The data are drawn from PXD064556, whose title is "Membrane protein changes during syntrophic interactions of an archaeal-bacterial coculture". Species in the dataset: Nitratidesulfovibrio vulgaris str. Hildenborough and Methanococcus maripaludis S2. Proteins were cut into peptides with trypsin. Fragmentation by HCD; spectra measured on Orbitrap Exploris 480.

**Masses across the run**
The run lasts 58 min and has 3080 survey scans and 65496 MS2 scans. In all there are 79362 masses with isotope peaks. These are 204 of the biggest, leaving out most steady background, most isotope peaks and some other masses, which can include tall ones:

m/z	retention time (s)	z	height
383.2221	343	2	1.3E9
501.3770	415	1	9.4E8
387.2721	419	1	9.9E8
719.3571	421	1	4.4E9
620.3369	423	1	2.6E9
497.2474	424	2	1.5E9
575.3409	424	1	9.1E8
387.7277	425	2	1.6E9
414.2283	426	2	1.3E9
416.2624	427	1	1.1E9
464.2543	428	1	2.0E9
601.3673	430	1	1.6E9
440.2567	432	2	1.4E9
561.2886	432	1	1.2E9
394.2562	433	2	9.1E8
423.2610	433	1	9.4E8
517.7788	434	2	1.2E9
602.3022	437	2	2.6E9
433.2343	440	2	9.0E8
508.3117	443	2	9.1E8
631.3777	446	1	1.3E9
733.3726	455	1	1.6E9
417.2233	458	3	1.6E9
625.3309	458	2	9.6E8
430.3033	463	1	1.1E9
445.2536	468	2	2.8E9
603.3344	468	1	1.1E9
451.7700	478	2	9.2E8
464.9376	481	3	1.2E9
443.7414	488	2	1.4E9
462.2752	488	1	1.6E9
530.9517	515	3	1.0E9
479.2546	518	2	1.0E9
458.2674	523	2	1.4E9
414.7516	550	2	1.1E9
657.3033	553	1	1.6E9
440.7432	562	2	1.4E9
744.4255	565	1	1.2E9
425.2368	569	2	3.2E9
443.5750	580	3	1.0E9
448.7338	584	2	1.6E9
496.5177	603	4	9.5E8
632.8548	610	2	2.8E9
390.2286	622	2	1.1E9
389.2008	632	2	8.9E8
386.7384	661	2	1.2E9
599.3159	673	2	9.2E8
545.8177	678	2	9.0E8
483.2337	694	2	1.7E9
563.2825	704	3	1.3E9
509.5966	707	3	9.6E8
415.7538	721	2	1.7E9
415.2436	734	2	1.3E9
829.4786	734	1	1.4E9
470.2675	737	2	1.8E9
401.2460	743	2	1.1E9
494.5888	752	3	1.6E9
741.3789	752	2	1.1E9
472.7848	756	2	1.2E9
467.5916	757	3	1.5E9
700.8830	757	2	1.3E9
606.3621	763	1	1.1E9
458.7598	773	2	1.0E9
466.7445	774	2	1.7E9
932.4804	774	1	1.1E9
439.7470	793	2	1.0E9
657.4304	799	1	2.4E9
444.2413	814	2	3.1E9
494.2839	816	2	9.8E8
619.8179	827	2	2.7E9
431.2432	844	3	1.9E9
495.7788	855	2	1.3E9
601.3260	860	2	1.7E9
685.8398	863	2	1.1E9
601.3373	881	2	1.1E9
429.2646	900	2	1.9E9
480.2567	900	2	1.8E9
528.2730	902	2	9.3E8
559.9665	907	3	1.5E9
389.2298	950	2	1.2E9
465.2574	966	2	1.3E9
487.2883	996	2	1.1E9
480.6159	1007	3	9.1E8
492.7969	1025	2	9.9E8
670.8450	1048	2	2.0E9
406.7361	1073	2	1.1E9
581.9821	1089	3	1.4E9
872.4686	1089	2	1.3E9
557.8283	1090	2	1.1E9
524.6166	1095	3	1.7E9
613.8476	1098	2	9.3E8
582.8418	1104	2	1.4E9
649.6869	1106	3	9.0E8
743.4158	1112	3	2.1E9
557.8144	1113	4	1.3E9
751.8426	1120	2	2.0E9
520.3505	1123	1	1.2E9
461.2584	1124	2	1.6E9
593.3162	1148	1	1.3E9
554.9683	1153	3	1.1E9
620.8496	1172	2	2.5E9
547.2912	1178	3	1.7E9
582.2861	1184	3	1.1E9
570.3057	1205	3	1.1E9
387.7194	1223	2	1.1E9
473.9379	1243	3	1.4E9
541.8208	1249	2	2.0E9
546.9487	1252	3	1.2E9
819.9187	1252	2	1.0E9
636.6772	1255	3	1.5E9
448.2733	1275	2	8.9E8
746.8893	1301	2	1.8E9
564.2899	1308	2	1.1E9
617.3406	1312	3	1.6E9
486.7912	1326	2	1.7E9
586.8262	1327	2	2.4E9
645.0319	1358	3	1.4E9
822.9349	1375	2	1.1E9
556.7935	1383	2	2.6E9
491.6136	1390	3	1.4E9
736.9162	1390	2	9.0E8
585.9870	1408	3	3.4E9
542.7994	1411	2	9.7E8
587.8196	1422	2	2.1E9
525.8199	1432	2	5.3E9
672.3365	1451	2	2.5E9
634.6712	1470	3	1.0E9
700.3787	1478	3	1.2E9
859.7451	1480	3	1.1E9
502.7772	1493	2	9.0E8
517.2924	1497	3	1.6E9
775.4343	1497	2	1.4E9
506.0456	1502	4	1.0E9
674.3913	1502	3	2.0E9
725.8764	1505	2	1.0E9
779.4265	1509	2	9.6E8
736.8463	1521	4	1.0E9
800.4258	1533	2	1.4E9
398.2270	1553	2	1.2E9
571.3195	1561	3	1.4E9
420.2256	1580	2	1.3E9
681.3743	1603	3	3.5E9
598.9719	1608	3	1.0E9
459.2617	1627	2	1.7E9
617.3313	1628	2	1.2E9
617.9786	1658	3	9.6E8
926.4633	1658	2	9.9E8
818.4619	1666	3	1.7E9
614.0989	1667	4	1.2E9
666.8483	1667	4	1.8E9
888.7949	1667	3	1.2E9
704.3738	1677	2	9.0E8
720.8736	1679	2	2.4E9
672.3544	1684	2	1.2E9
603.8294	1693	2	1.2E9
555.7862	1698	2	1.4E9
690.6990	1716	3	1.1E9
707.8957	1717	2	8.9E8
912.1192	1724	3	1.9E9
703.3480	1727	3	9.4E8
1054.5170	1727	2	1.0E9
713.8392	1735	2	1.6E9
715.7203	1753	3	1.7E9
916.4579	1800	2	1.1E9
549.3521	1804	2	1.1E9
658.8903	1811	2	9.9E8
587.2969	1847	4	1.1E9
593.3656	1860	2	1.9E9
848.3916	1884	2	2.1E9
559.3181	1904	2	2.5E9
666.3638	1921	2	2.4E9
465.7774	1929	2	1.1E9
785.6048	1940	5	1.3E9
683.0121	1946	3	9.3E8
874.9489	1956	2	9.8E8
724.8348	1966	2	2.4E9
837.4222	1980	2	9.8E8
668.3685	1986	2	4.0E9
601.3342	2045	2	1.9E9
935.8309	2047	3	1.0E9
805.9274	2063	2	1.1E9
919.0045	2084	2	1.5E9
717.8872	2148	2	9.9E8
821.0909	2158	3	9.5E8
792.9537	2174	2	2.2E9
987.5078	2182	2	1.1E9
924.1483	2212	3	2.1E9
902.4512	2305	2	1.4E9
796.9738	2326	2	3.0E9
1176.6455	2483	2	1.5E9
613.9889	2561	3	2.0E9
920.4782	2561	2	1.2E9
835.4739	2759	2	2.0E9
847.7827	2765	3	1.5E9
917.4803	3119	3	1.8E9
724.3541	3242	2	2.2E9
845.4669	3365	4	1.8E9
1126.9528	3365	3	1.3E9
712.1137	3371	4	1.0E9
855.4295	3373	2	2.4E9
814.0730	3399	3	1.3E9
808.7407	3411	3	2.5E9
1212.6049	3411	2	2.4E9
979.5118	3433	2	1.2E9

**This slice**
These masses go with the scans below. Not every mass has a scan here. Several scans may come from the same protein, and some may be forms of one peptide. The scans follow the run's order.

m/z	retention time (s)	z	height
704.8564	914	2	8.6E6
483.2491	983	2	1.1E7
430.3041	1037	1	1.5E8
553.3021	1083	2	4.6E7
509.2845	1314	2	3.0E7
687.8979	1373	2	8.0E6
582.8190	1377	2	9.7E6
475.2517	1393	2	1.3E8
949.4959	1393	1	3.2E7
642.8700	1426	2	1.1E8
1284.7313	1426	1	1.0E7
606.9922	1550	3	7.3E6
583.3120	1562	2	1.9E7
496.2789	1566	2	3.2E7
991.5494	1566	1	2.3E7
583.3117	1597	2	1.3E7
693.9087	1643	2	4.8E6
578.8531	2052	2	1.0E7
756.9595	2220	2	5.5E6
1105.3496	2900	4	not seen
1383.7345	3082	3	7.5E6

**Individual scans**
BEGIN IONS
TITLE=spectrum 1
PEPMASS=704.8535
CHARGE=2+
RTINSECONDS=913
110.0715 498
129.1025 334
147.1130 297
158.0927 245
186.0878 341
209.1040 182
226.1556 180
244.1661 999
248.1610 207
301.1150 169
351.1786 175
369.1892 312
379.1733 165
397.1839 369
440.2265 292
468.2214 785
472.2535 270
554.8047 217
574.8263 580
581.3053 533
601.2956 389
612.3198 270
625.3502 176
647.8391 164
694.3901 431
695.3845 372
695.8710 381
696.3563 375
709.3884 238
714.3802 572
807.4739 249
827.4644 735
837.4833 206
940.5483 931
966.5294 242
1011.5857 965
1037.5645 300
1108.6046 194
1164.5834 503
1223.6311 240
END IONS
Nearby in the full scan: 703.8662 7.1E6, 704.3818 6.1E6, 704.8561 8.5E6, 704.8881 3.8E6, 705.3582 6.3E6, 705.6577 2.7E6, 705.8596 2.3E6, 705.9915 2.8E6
Possible sequences:
  NADAAEKAYNLTK	good
Assigned peaks: 129.1025 -> y1-18; 147.1130 -> y1; 158.0927 -> a2; 186.0878 -> b2; 248.1610 -> y2; 301.1150 -> b3; 554.8047 -> y10^2; 612.3198 -> y11^2; 647.8391 -> y12^2; 709.3884 -> y6; 837.4833 -> y7; 966.5294 -> y8; 1037.5645 -> y9; 1108.6046 -> y10; 1223.6311 -> y11

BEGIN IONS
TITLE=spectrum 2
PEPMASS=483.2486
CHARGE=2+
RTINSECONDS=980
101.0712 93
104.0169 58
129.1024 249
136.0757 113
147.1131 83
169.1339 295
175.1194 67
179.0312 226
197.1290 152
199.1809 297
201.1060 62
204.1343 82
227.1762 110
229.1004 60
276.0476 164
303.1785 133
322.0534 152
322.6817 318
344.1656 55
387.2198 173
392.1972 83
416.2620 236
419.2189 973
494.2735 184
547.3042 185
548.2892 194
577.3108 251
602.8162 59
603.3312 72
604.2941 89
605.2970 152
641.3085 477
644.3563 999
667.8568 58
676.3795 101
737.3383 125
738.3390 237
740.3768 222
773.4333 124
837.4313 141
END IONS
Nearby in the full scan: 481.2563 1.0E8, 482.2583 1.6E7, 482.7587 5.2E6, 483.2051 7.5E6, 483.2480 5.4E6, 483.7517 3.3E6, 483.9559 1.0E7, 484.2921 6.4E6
Possible sequences:
  GAPVM(+15.99)AFTR	firm
Assigned peaks: 101.0712 -> a2; 175.1194 -> y1; 344.1656 -> internal PVM(+15.99); 387.2198 -> y7-64^2; 419.2189 -> y7^2; 494.2735 -> y4; 577.3108 -> y5-64; 641.3085 -> y5; 676.3795 -> y6-64; 740.3768 -> y6; 773.4333 -> y7-64; 837.4313 -> y7

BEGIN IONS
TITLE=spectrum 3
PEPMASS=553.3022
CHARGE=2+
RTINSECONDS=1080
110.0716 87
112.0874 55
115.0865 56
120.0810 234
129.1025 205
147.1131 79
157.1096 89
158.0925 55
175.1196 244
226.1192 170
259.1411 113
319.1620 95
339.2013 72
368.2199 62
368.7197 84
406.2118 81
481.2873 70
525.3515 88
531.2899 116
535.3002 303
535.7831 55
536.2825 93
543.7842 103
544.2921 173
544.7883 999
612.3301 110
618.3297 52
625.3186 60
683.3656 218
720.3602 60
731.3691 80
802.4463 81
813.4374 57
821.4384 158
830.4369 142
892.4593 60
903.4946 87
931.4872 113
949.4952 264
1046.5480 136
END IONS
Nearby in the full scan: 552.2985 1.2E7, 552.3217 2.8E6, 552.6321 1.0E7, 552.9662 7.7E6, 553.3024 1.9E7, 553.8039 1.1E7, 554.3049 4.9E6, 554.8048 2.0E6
Possible sequences:
  RGAPVMAFTR	firm
Assigned peaks: 112.0874 -> imm R-17; 120.0810 -> imm F; 157.1096 -> y1-18; 158.0925 -> y1-17; 175.1196 -> y1; 226.1192 -> internal GAP; 259.1411 -> y2-17; 406.2118 -> y3-17; 481.2873 -> b5; 544.2921 -> prec-18^2; 544.7883 -> prec-17^2; 612.3301 -> b6; 625.3186 -> y5; 683.3656 -> b7; 802.4463 -> a8; 821.4384 -> y7; 830.4369 -> b8; 892.4593 -> y8; 903.4946 -> a9; 931.4872 -> b9; 949.4952 -> y9

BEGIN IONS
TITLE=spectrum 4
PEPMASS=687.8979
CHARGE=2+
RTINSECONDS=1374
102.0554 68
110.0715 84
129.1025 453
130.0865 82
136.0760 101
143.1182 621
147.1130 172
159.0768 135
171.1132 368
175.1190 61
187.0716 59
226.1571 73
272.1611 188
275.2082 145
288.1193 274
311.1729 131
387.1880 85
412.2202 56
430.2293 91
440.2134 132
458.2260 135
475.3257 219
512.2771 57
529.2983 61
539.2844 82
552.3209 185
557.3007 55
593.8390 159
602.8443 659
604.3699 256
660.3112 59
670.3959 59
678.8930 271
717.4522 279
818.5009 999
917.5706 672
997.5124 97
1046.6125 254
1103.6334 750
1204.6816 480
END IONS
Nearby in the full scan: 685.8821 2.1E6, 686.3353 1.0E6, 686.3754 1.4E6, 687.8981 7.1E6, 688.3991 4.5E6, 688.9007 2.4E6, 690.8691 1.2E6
Possible sequences:
  GLTGEVTIESLKK	good
  GITGEVTIESLKK	speculative
The sequence fits with Ile and with Leu.
Assigned peaks (first sequence): 102.0554 -> imm E; 129.1025 -> y1-18; 130.0865 -> y1-17; 143.1182 -> a2; 147.1130 -> y1; 159.0768 -> internal TG; 171.1132 -> b2; 187.0716 -> internal GE; 272.1611 -> b3; 275.2082 -> y2; 288.1193 -> internal TGE; 311.1729 -> b4-18; 387.1880 -> internal TGEV; 430.2293 -> a5; 440.2134 -> b5-18; 458.2260 -> b5; 475.3257 -> y4; 539.2844 -> b6-18; 552.3209 -> y10^2; 593.8390 -> y11-18^2; 602.8443 -> y11^2; 604.3699 -> y5; 678.8930 -> prec-18^2; 717.4522 -> y6; 818.5009 -> y7; 917.5706 -> y8; 1046.6125 -> y9; 1103.6334 -> y10; 1204.6816 -> y11

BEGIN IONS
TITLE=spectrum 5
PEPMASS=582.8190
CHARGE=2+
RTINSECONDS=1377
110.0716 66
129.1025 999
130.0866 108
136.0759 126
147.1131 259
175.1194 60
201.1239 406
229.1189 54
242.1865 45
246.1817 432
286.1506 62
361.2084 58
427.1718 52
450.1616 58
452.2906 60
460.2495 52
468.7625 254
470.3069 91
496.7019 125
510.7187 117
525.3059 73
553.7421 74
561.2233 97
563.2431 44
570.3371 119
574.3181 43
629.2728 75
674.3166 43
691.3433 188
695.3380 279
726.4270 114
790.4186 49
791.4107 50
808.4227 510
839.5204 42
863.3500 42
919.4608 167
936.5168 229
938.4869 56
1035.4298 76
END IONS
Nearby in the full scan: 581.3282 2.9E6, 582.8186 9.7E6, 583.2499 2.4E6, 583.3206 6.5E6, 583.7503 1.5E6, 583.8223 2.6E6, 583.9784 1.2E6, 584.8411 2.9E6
Possible sequences:
  DIKLNGYDVK	firm
Assigned peaks: 129.1025 -> y1-18; 130.0866 -> y1-17; 136.0759 -> imm Y; 147.1131 -> y1; 201.1239 -> a2; 229.1189 -> b2; 242.1865 -> internal IK; 246.1817 -> y2; 361.2084 -> y3; 450.1616 -> internal NGYD; 452.2906 -> b4-18; 460.2495 -> y8-17^2; 468.7625 -> y8^2; 525.3059 -> y9^2; 695.3380 -> y6; 790.4186 -> y7-18; 808.4227 -> y7; 919.4608 -> b8; 936.5168 -> y8

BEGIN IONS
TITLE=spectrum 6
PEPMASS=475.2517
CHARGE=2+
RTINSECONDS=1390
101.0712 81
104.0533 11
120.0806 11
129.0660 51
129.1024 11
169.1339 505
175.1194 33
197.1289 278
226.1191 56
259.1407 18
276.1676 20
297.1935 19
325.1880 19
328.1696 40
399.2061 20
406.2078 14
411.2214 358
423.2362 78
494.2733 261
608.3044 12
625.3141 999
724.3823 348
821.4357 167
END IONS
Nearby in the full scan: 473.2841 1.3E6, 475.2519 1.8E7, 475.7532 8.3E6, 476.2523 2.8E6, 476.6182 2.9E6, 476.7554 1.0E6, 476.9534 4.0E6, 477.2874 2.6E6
Compared with scan 2, the neutral mass is about 15.99 Da lighter. The peaks in common include scan 2's y1 and y4. Shifted by that mass, divided by the ion's charge: that scan's y5 to 625.3141, y6 to 724.3823, y7 to 821.4357, y7^2 to 411.2214.
Possible sequences:
  GAPVMAFTR	firm
Assigned peaks: 101.0712 -> a2; 104.0533 -> imm M; 120.0806 -> imm F; 129.0660 -> b2; 169.1339 -> internal PV-28; 175.1194 -> y1; 197.1289 -> internal PV; 226.1191 -> b3; 259.1407 -> y2-17; 276.1676 -> y2; 297.1935 -> a4; 325.1880 -> b4; 328.1696 -> internal PVM; 399.2061 -> internal APVM; 406.2078 -> y3-17; 411.2214 -> y7^2; 423.2362 -> y3; 494.2733 -> y4; 625.3141 -> y5; 724.3823 -> y6; 821.4357 -> y7

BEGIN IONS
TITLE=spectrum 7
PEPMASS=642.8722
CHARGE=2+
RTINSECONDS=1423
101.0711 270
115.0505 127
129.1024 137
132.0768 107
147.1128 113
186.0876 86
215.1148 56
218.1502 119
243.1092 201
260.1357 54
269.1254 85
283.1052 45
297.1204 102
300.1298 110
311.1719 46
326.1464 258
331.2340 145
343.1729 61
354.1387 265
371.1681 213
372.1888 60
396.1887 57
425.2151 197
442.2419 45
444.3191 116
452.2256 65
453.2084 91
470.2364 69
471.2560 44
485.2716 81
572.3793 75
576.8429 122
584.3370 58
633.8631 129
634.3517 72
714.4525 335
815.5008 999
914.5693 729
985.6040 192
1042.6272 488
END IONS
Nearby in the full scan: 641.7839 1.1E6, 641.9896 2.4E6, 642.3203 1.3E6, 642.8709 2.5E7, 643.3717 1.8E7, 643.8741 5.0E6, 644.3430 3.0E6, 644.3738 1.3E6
Possible sequences:
  GGQGAVTAAQILAK	firm
Assigned peaks: 101.0711 -> imm Q; 115.0505 -> b2; 129.1024 -> y1-18; 147.1128 -> y1; 186.0876 -> internal GQ; 215.1148 -> a3; 218.1502 -> y2; 243.1092 -> b3; 283.1052 -> b4-17; 300.1298 -> b4; 331.2340 -> y3; 343.1729 -> a5; 354.1387 -> b5-17; 371.1681 -> b5; 372.1888 -> internal TAAQ; 442.2419 -> a6; 444.3191 -> y4; 452.2256 -> b6-18; 453.2084 -> b6-17; 470.2364 -> b6; 572.3793 -> y5; 576.8429 -> y12-18^2; 633.8631 -> prec-18^2; 634.3517 -> prec-17^2; 714.4525 -> y7; 815.5008 -> y8; 914.5693 -> y9; 985.6040 -> y10; 1042.6272 -> y11

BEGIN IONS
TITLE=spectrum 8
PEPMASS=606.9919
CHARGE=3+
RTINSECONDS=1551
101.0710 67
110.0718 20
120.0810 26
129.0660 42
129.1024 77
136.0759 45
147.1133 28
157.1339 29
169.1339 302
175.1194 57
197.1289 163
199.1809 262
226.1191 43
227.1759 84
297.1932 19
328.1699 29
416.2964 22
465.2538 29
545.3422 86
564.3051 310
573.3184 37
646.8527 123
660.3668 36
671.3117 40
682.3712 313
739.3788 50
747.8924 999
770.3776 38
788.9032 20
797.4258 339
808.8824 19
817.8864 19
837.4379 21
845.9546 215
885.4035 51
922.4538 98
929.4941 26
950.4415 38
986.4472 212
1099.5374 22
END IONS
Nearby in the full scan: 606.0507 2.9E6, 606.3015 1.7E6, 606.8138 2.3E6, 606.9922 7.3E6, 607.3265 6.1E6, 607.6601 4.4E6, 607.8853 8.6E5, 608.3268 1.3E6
Against scan 6, the neutral mass is about 869.47 Da heavier. The peaks in common include that scan's b2, b3 and y1. Moved by the same mass, divided by the ion's charge: that scan's y7^2 to 845.9546 (y14^2 here).
Possible sequences:
  GAPVMAFTRIDDEKIR	firm
Assigned peaks: 101.0710 -> a2; 120.0810 -> imm F; 129.0660 -> b2; 169.1339 -> internal PV-28; 175.1194 -> y1; 197.1289 -> internal PV; 226.1191 -> b3; 328.1699 -> internal PVM; 416.2964 -> y3; 545.3422 -> y4; 564.3051 -> y14^3; 573.3184 -> y9^2; 646.8527 -> y10^2; 660.3668 -> y5; 682.3712 -> y11^2; 739.3788 -> y12-17^2; 747.8924 -> y12^2; 797.4258 -> y13^2; 837.4379 -> y14-17^2; 845.9546 -> y14^2

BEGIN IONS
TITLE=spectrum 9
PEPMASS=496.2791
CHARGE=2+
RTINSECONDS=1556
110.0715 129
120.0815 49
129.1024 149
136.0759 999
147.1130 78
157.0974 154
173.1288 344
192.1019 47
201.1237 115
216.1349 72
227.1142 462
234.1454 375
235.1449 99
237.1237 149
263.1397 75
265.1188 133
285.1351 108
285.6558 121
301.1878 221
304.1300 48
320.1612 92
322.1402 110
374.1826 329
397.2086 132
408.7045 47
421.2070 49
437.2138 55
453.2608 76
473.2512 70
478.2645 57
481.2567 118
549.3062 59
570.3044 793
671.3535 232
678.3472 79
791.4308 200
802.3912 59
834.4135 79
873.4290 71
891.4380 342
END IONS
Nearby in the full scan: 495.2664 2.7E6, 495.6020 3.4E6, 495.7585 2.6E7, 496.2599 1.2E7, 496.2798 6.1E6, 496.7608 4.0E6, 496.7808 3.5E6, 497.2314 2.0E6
Possible sequences:
  SILETFPGK	firm
Assigned peaks: 120.0815 -> imm F; 129.1024 -> y1-18; 147.1130 -> y1; 173.1288 -> a2; 201.1237 -> b2; 301.1878 -> y3; 549.3062 -> y5; 678.3472 -> y6; 791.4308 -> y7

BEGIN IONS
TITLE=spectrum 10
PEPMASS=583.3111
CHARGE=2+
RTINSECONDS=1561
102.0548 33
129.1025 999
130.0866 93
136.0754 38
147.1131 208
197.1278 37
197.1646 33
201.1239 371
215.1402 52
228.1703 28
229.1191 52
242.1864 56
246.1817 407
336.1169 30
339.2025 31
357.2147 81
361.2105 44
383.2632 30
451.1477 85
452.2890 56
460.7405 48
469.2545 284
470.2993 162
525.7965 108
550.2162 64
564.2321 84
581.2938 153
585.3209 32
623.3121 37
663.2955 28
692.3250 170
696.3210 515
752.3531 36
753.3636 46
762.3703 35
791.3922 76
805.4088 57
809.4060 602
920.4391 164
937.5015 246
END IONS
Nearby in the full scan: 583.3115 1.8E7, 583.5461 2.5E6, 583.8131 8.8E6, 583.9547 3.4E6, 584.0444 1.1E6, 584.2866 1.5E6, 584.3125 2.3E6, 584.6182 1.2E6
Relative to scan 5, this peptide measures about 0.98 Da heavier. Shared peaks include that scan's b2, y1, y2 and y3. Moved by the same mass, divided by the ion's charge: that scan's b8 to 920.4391, y6 to 696.3210, y7 to 809.4060, y8 to 937.5015, y8^2 to 469.2545.
Possible sequences:
  DIKLN(+0.98)GYDVK	firm
Assigned peaks: 129.1025 -> y1-18; 130.0866 -> y1-17; 136.0754 -> imm Y; 147.1131 -> y1; 201.1239 -> a2; 228.1703 -> y2-18; 229.1191 -> b2; 242.1864 -> internal IK; 246.1817 -> y2; 336.1169 -> internal N(+0.98)GY; 339.2025 -> b3-18; 357.2147 -> b3; 361.2105 -> y3; 451.1477 -> internal N(+0.98)GYD; 452.2890 -> b4-18; 460.7405 -> y8-17^2; 469.2545 -> y8^2; 470.2993 -> b4; 525.7965 -> y9^2; 581.2938 -> y5; 585.3209 -> b5; 696.3210 -> y6; 791.3922 -> y7-18; 805.4088 -> b7; 809.4060 -> y7; 920.4391 -> b8; 937.5015 -> y8

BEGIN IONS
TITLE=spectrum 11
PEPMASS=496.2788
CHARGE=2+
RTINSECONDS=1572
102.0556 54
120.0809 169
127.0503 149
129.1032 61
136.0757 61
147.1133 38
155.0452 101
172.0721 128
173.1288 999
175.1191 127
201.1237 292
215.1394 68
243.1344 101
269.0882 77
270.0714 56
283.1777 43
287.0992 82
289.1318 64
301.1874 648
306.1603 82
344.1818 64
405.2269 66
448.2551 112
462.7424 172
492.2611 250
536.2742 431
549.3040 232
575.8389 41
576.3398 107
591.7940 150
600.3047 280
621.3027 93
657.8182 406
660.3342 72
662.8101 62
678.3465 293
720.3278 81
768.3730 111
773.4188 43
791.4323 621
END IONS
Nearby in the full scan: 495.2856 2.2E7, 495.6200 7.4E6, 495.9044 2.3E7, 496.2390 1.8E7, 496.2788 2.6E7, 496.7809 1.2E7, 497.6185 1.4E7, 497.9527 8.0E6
The same precursor as scan 9 and at about the same time. Recurring here: that scan's b2, y1, y3, y5, y6 and y7.
Possible sequences:
  SILETFPGK	firm
Assigned peaks: 102.0556 -> imm E; 120.0809 -> imm F; 129.1032 -> y1-18; 147.1133 -> y1; 173.1288 -> a2; 201.1237 -> b2; 215.1394 -> internal LE-28; 243.1344 -> internal LE; 283.1777 -> y3-18; 301.1874 -> y3; 344.1818 -> internal LET; 448.2551 -> y4; 549.3040 -> y5; 660.3342 -> y6-18; 678.3465 -> y6; 773.4188 -> y7-18; 791.4323 -> y7
Likely interfering peptide: GNDQFRFESVMR (3+), giving 172.0721 -> b2; 175.1191 -> y1; 287.0992 -> b3; 306.1603 -> y2; 405.2269 -> y3; 492.2611 -> y4; 621.3027 -> y5; 768.3730 -> y6

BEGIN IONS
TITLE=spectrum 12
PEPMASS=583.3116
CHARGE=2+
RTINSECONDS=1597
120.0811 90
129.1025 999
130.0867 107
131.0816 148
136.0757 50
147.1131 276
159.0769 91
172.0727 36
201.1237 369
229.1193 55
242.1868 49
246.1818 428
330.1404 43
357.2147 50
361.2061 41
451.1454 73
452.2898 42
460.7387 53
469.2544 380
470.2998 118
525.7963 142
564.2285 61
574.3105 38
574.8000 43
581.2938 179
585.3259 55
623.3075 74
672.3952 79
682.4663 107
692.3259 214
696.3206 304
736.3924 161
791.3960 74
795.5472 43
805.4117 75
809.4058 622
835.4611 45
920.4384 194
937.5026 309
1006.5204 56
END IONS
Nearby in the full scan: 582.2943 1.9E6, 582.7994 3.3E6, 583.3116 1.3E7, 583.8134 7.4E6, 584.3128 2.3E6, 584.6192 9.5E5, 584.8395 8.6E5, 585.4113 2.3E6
The same precursor as scan 10. Recurring here: scan 10's y2, y3, y5, y6, y7, y8, y8^2 and y9^2.
Possible sequences:
  DIKLN(+0.98)GYDVK	firm
Assigned peaks: 129.1025 -> y1-18; 130.0867 -> y1-17; 136.0757 -> imm Y; 147.1131 -> y1; 201.1237 -> a2; 229.1193 -> b2; 242.1868 -> internal IK; 246.1818 -> y2; 357.2147 -> b3; 361.2061 -> y3; 451.1454 -> internal N(+0.98)GYD; 452.2898 -> b4-18; 460.7387 -> y8-17^2; 469.2544 -> y8^2; 470.2998 -> b4; 525.7963 -> y9^2; 574.3105 -> prec-18^2; 574.8000 -> prec-17^2; 581.2938 -> y5; 585.3259 -> b5; 696.3206 -> y6; 791.3960 -> y7-18; 805.4117 -> b7; 809.4058 -> y7; 920.4384 -> b8; 937.5026 -> y8

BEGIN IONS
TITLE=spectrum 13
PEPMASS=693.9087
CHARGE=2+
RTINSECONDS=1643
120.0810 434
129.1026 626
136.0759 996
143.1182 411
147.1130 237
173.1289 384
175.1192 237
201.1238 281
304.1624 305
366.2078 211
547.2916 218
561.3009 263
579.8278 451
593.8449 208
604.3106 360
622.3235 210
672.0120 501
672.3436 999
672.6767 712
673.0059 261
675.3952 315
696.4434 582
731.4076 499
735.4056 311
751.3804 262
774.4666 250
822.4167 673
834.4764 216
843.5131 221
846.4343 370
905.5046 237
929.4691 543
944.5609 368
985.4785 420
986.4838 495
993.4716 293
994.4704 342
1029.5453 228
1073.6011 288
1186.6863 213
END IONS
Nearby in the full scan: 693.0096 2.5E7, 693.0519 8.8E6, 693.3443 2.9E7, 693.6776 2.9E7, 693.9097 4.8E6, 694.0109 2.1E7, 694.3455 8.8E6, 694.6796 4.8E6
Compared with scan 9, the neutral mass is about 395.26 Da heavier. Recurring here: scan 9's b2 and y1. Moved by the same mass: that scan's y3 to 696.4434 (y7 here), y5 to 944.5609 (y9 here), y6 to 1073.6011 (y10 here), y7 to 1186.6863 (y11 here).
Possible sequences:
  SILETFPGKLGPK	good
Assigned peaks: 120.0810 -> imm F; 129.1026 -> y1-18; 147.1130 -> y1; 173.1289 -> a2; 201.1238 -> b2; 593.8449 -> y11^2; 696.4434 -> y7; 843.5131 -> y8; 944.5609 -> y9; 1073.6011 -> y10; 1186.6863 -> y11

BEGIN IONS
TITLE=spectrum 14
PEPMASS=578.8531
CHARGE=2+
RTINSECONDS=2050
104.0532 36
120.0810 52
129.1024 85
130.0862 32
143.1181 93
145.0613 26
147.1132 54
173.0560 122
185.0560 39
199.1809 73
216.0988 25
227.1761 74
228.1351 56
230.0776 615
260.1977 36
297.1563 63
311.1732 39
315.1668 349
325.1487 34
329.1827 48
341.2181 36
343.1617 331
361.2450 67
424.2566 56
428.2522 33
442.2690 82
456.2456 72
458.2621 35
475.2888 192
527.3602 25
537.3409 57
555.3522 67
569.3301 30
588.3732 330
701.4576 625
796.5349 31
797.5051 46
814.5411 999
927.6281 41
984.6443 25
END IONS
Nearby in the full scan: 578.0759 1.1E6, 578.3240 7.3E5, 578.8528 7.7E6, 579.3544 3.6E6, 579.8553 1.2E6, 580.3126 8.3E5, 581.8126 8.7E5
Possible sequences:
  DGGIILINTLK	firm
Assigned peaks: 129.1024 -> y1-18; 130.0862 -> y1-17; 145.0613 -> a2; 147.1132 -> y1; 173.0560 -> b2; 199.1809 -> internal II-28; 216.0988 -> internal NT; 227.1761 -> internal II; 228.1351 -> internal IN; 230.0776 -> b3; 260.1977 -> y2; 311.1732 -> internal INT-18; 315.1668 -> a4; 325.1487 -> b4-18; 329.1827 -> internal INT; 341.2181 -> internal LIN; 343.1617 -> b4; 361.2450 -> y3; 428.2522 -> a5; 442.2690 -> internal LINT; 456.2456 -> b5; 458.2621 -> y4-17; 475.2888 -> y4; 569.3301 -> b6; 588.3732 -> y5; 701.4576 -> y6; 796.5349 -> y7-18; 814.5411 -> y7; 927.6281 -> y8; 984.6443 -> y9

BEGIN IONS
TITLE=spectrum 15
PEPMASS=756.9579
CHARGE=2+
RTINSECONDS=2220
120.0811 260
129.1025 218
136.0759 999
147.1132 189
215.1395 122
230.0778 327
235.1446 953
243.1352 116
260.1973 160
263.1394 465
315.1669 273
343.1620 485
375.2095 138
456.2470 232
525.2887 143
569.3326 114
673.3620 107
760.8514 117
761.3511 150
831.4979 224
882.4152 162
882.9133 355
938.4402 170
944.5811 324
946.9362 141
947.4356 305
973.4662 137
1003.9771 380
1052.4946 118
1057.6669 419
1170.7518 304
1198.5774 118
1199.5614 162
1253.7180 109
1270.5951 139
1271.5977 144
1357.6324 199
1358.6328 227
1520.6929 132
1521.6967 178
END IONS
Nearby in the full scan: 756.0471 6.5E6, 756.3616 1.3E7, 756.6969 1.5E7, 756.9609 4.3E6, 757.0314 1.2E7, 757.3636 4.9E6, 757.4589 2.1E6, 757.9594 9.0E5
Relative to scan 14, the neutral mass is about 356.21 Da heavier. Recurring here: that scan's b3, b4, b5, b6, y1 and y2. Shifted by that mass: that scan's y4 to 831.4979 (y7 here), y5 to 944.5811 (y8 here), y6 to 1057.6669 (y9 here), y7 to 1170.7518 (y10 here).
Possible sequences:
  DGGIILINTLKDIK	firm
Assigned peaks: 129.1025 -> y1-18; 147.1132 -> y1; 230.0778 -> b3; 260.1973 -> y2; 315.1669 -> a4; 343.1620 -> b4; 456.2470 -> b5; 569.3326 -> b6; 831.4979 -> y7; 944.5811 -> y8; 1057.6669 -> y9; 1170.7518 -> y10; 1253.7180 -> b12

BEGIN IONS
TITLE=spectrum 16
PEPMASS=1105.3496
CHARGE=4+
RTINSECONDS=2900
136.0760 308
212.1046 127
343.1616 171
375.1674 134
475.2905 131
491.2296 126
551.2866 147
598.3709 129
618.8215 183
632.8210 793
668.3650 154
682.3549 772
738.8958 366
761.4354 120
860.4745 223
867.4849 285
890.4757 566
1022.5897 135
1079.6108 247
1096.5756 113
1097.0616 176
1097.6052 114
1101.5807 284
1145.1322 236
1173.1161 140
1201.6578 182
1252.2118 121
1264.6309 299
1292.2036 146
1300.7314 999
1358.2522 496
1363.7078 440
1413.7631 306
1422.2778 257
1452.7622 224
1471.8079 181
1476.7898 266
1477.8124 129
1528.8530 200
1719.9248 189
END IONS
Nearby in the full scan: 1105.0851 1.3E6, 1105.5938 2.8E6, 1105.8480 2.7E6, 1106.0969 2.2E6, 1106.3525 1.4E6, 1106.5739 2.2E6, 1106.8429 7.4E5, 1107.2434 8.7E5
Possible sequences:
  LRSQIYEPNYVIVQDPTLMDSVDVTSGIKDGGIILINTLK	tentative
  LRSQIYEPNYVIVQDPTLMDSVDVTSGLKDGGIILINTLK	tentative
The sequence fits with Ile and with Leu.
Assigned peaks (first sequence): 136.0760 -> imm Y; 212.1046 -> internal PN; 343.1616 -> internal VQD; 375.1674 -> internal PNY; 475.2905 -> y4; 551.2866 -> b9^2; 598.3709 -> b5; 632.8210 -> b10^2; 682.3549 -> b11^2; 738.8958 -> b12^2; 761.4354 -> b6; 867.4849 -> y25^3; 890.4757 -> b7; 1079.6108 -> y21^2; 1101.5807 -> b9; 1145.1322 -> y22^2; 1201.6578 -> y23^2; 1252.2118 -> y24^2; 1264.6309 -> b10; 1292.2036 -> y25-17^2; 1300.7314 -> y25^2; 1358.2522 -> y26^2; 1363.7078 -> b11; 1413.7631 -> y27-17^2; 1422.2778 -> y27^2; 1471.8079 -> y28^2; 1476.7898 -> b12

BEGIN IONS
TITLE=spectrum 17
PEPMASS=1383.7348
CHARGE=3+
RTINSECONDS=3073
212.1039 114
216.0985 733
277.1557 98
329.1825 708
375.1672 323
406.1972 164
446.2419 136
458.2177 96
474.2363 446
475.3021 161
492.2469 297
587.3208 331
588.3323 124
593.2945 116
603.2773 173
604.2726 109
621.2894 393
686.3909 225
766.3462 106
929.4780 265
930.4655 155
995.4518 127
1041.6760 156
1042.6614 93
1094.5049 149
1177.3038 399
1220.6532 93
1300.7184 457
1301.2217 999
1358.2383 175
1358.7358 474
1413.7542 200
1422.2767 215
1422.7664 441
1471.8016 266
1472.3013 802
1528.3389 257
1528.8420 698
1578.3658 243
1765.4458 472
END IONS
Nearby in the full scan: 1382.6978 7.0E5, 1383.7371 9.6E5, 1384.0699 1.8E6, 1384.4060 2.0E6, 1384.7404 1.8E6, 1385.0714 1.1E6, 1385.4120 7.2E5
Possible sequences:
  SQIYEPNYVIVQDPTLMDSVDVTSGIKDGGIILINTLK	tentative
  SQIYEPNYVIVQDPTLMDSVDVTSGLKDGGIILINTLK	tentative
The sequence fits with Ile and with Leu.
Assigned peaks (first sequence): 212.1039 -> internal PN; 216.0985 -> b2; 277.1557 -> internal IY; 329.1825 -> b3; 375.1672 -> internal PNY; 406.1972 -> internal IYE; 474.2363 -> b4-18; 492.2469 -> b4; 587.3208 -> internal PNYVI; 593.2945 -> a5; 603.2773 -> b5-18; 621.2894 -> b5; 686.3909 -> internal PNYVIV; 995.4518 -> b8; 1041.6760 -> y10; 1300.7184 -> y25^2; 1301.2217 -> y25^2+i; 1358.2383 -> y26^2; 1358.7358 -> y26^2+i; 1413.7542 -> y27-17^2; 1422.2767 -> y27^2; 1422.7664 -> y27^2+i; 1471.8016 -> y28^2; 1472.3013 -> y28^2+i; 1528.3389 -> y29^2; 1528.8420 -> y29^2+i

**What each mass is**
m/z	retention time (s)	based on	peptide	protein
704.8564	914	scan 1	NADAAEKAYNLTK	porC
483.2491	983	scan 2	GAPVM(+15.99)AFTR	porC
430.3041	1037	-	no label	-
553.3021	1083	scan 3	RGAPVMAFTR	porC
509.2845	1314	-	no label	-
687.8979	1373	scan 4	GLTGEVTIESLKK	porC
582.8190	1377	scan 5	DIKLNGYDVK	porC
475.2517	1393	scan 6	GAPVMAFTR	porC
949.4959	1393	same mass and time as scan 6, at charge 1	GAPVMAFTR	porC
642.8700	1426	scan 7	GGQGAVTAAQILAK	porC
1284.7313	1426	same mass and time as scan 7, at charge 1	GGQGAVTAAQILAK	porC
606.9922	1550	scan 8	GAPVMAFTRIDDEKIR	porC
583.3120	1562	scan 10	DIKLN(+0.98)GYDVK	porC
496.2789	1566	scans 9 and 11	SILETFPGK	porC
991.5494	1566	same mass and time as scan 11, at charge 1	SILETFPGK	porC
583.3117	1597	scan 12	DIKLN(+0.98)GYDVK	porC
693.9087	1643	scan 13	SILETFPGKLGPK	porC
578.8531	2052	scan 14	DGGIILINTLK	porC
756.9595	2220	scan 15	DGGIILINTLKDIK	porC
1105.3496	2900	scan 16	LRSQIYEPNYVIVQDPTLMDSVDVTSGIKDGGIILINTLK (I or L uncertain)	porC
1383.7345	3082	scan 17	SQIYEPNYVIVQDPTLMDSVDVTSGIKDGGIILINTLK (I or L uncertain)	porC

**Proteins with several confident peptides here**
- Scans 1, 2, 3, 4, 5, 6, 7, 8, 9, 10, 11, 12, 13, 14, 15, 16 and 17: 13 peptides of Pyruvate synthase subunit PorC (porC, Q6LX45). These scans cover residues 10-23, 43-109 and 136-174 of its 176 residues.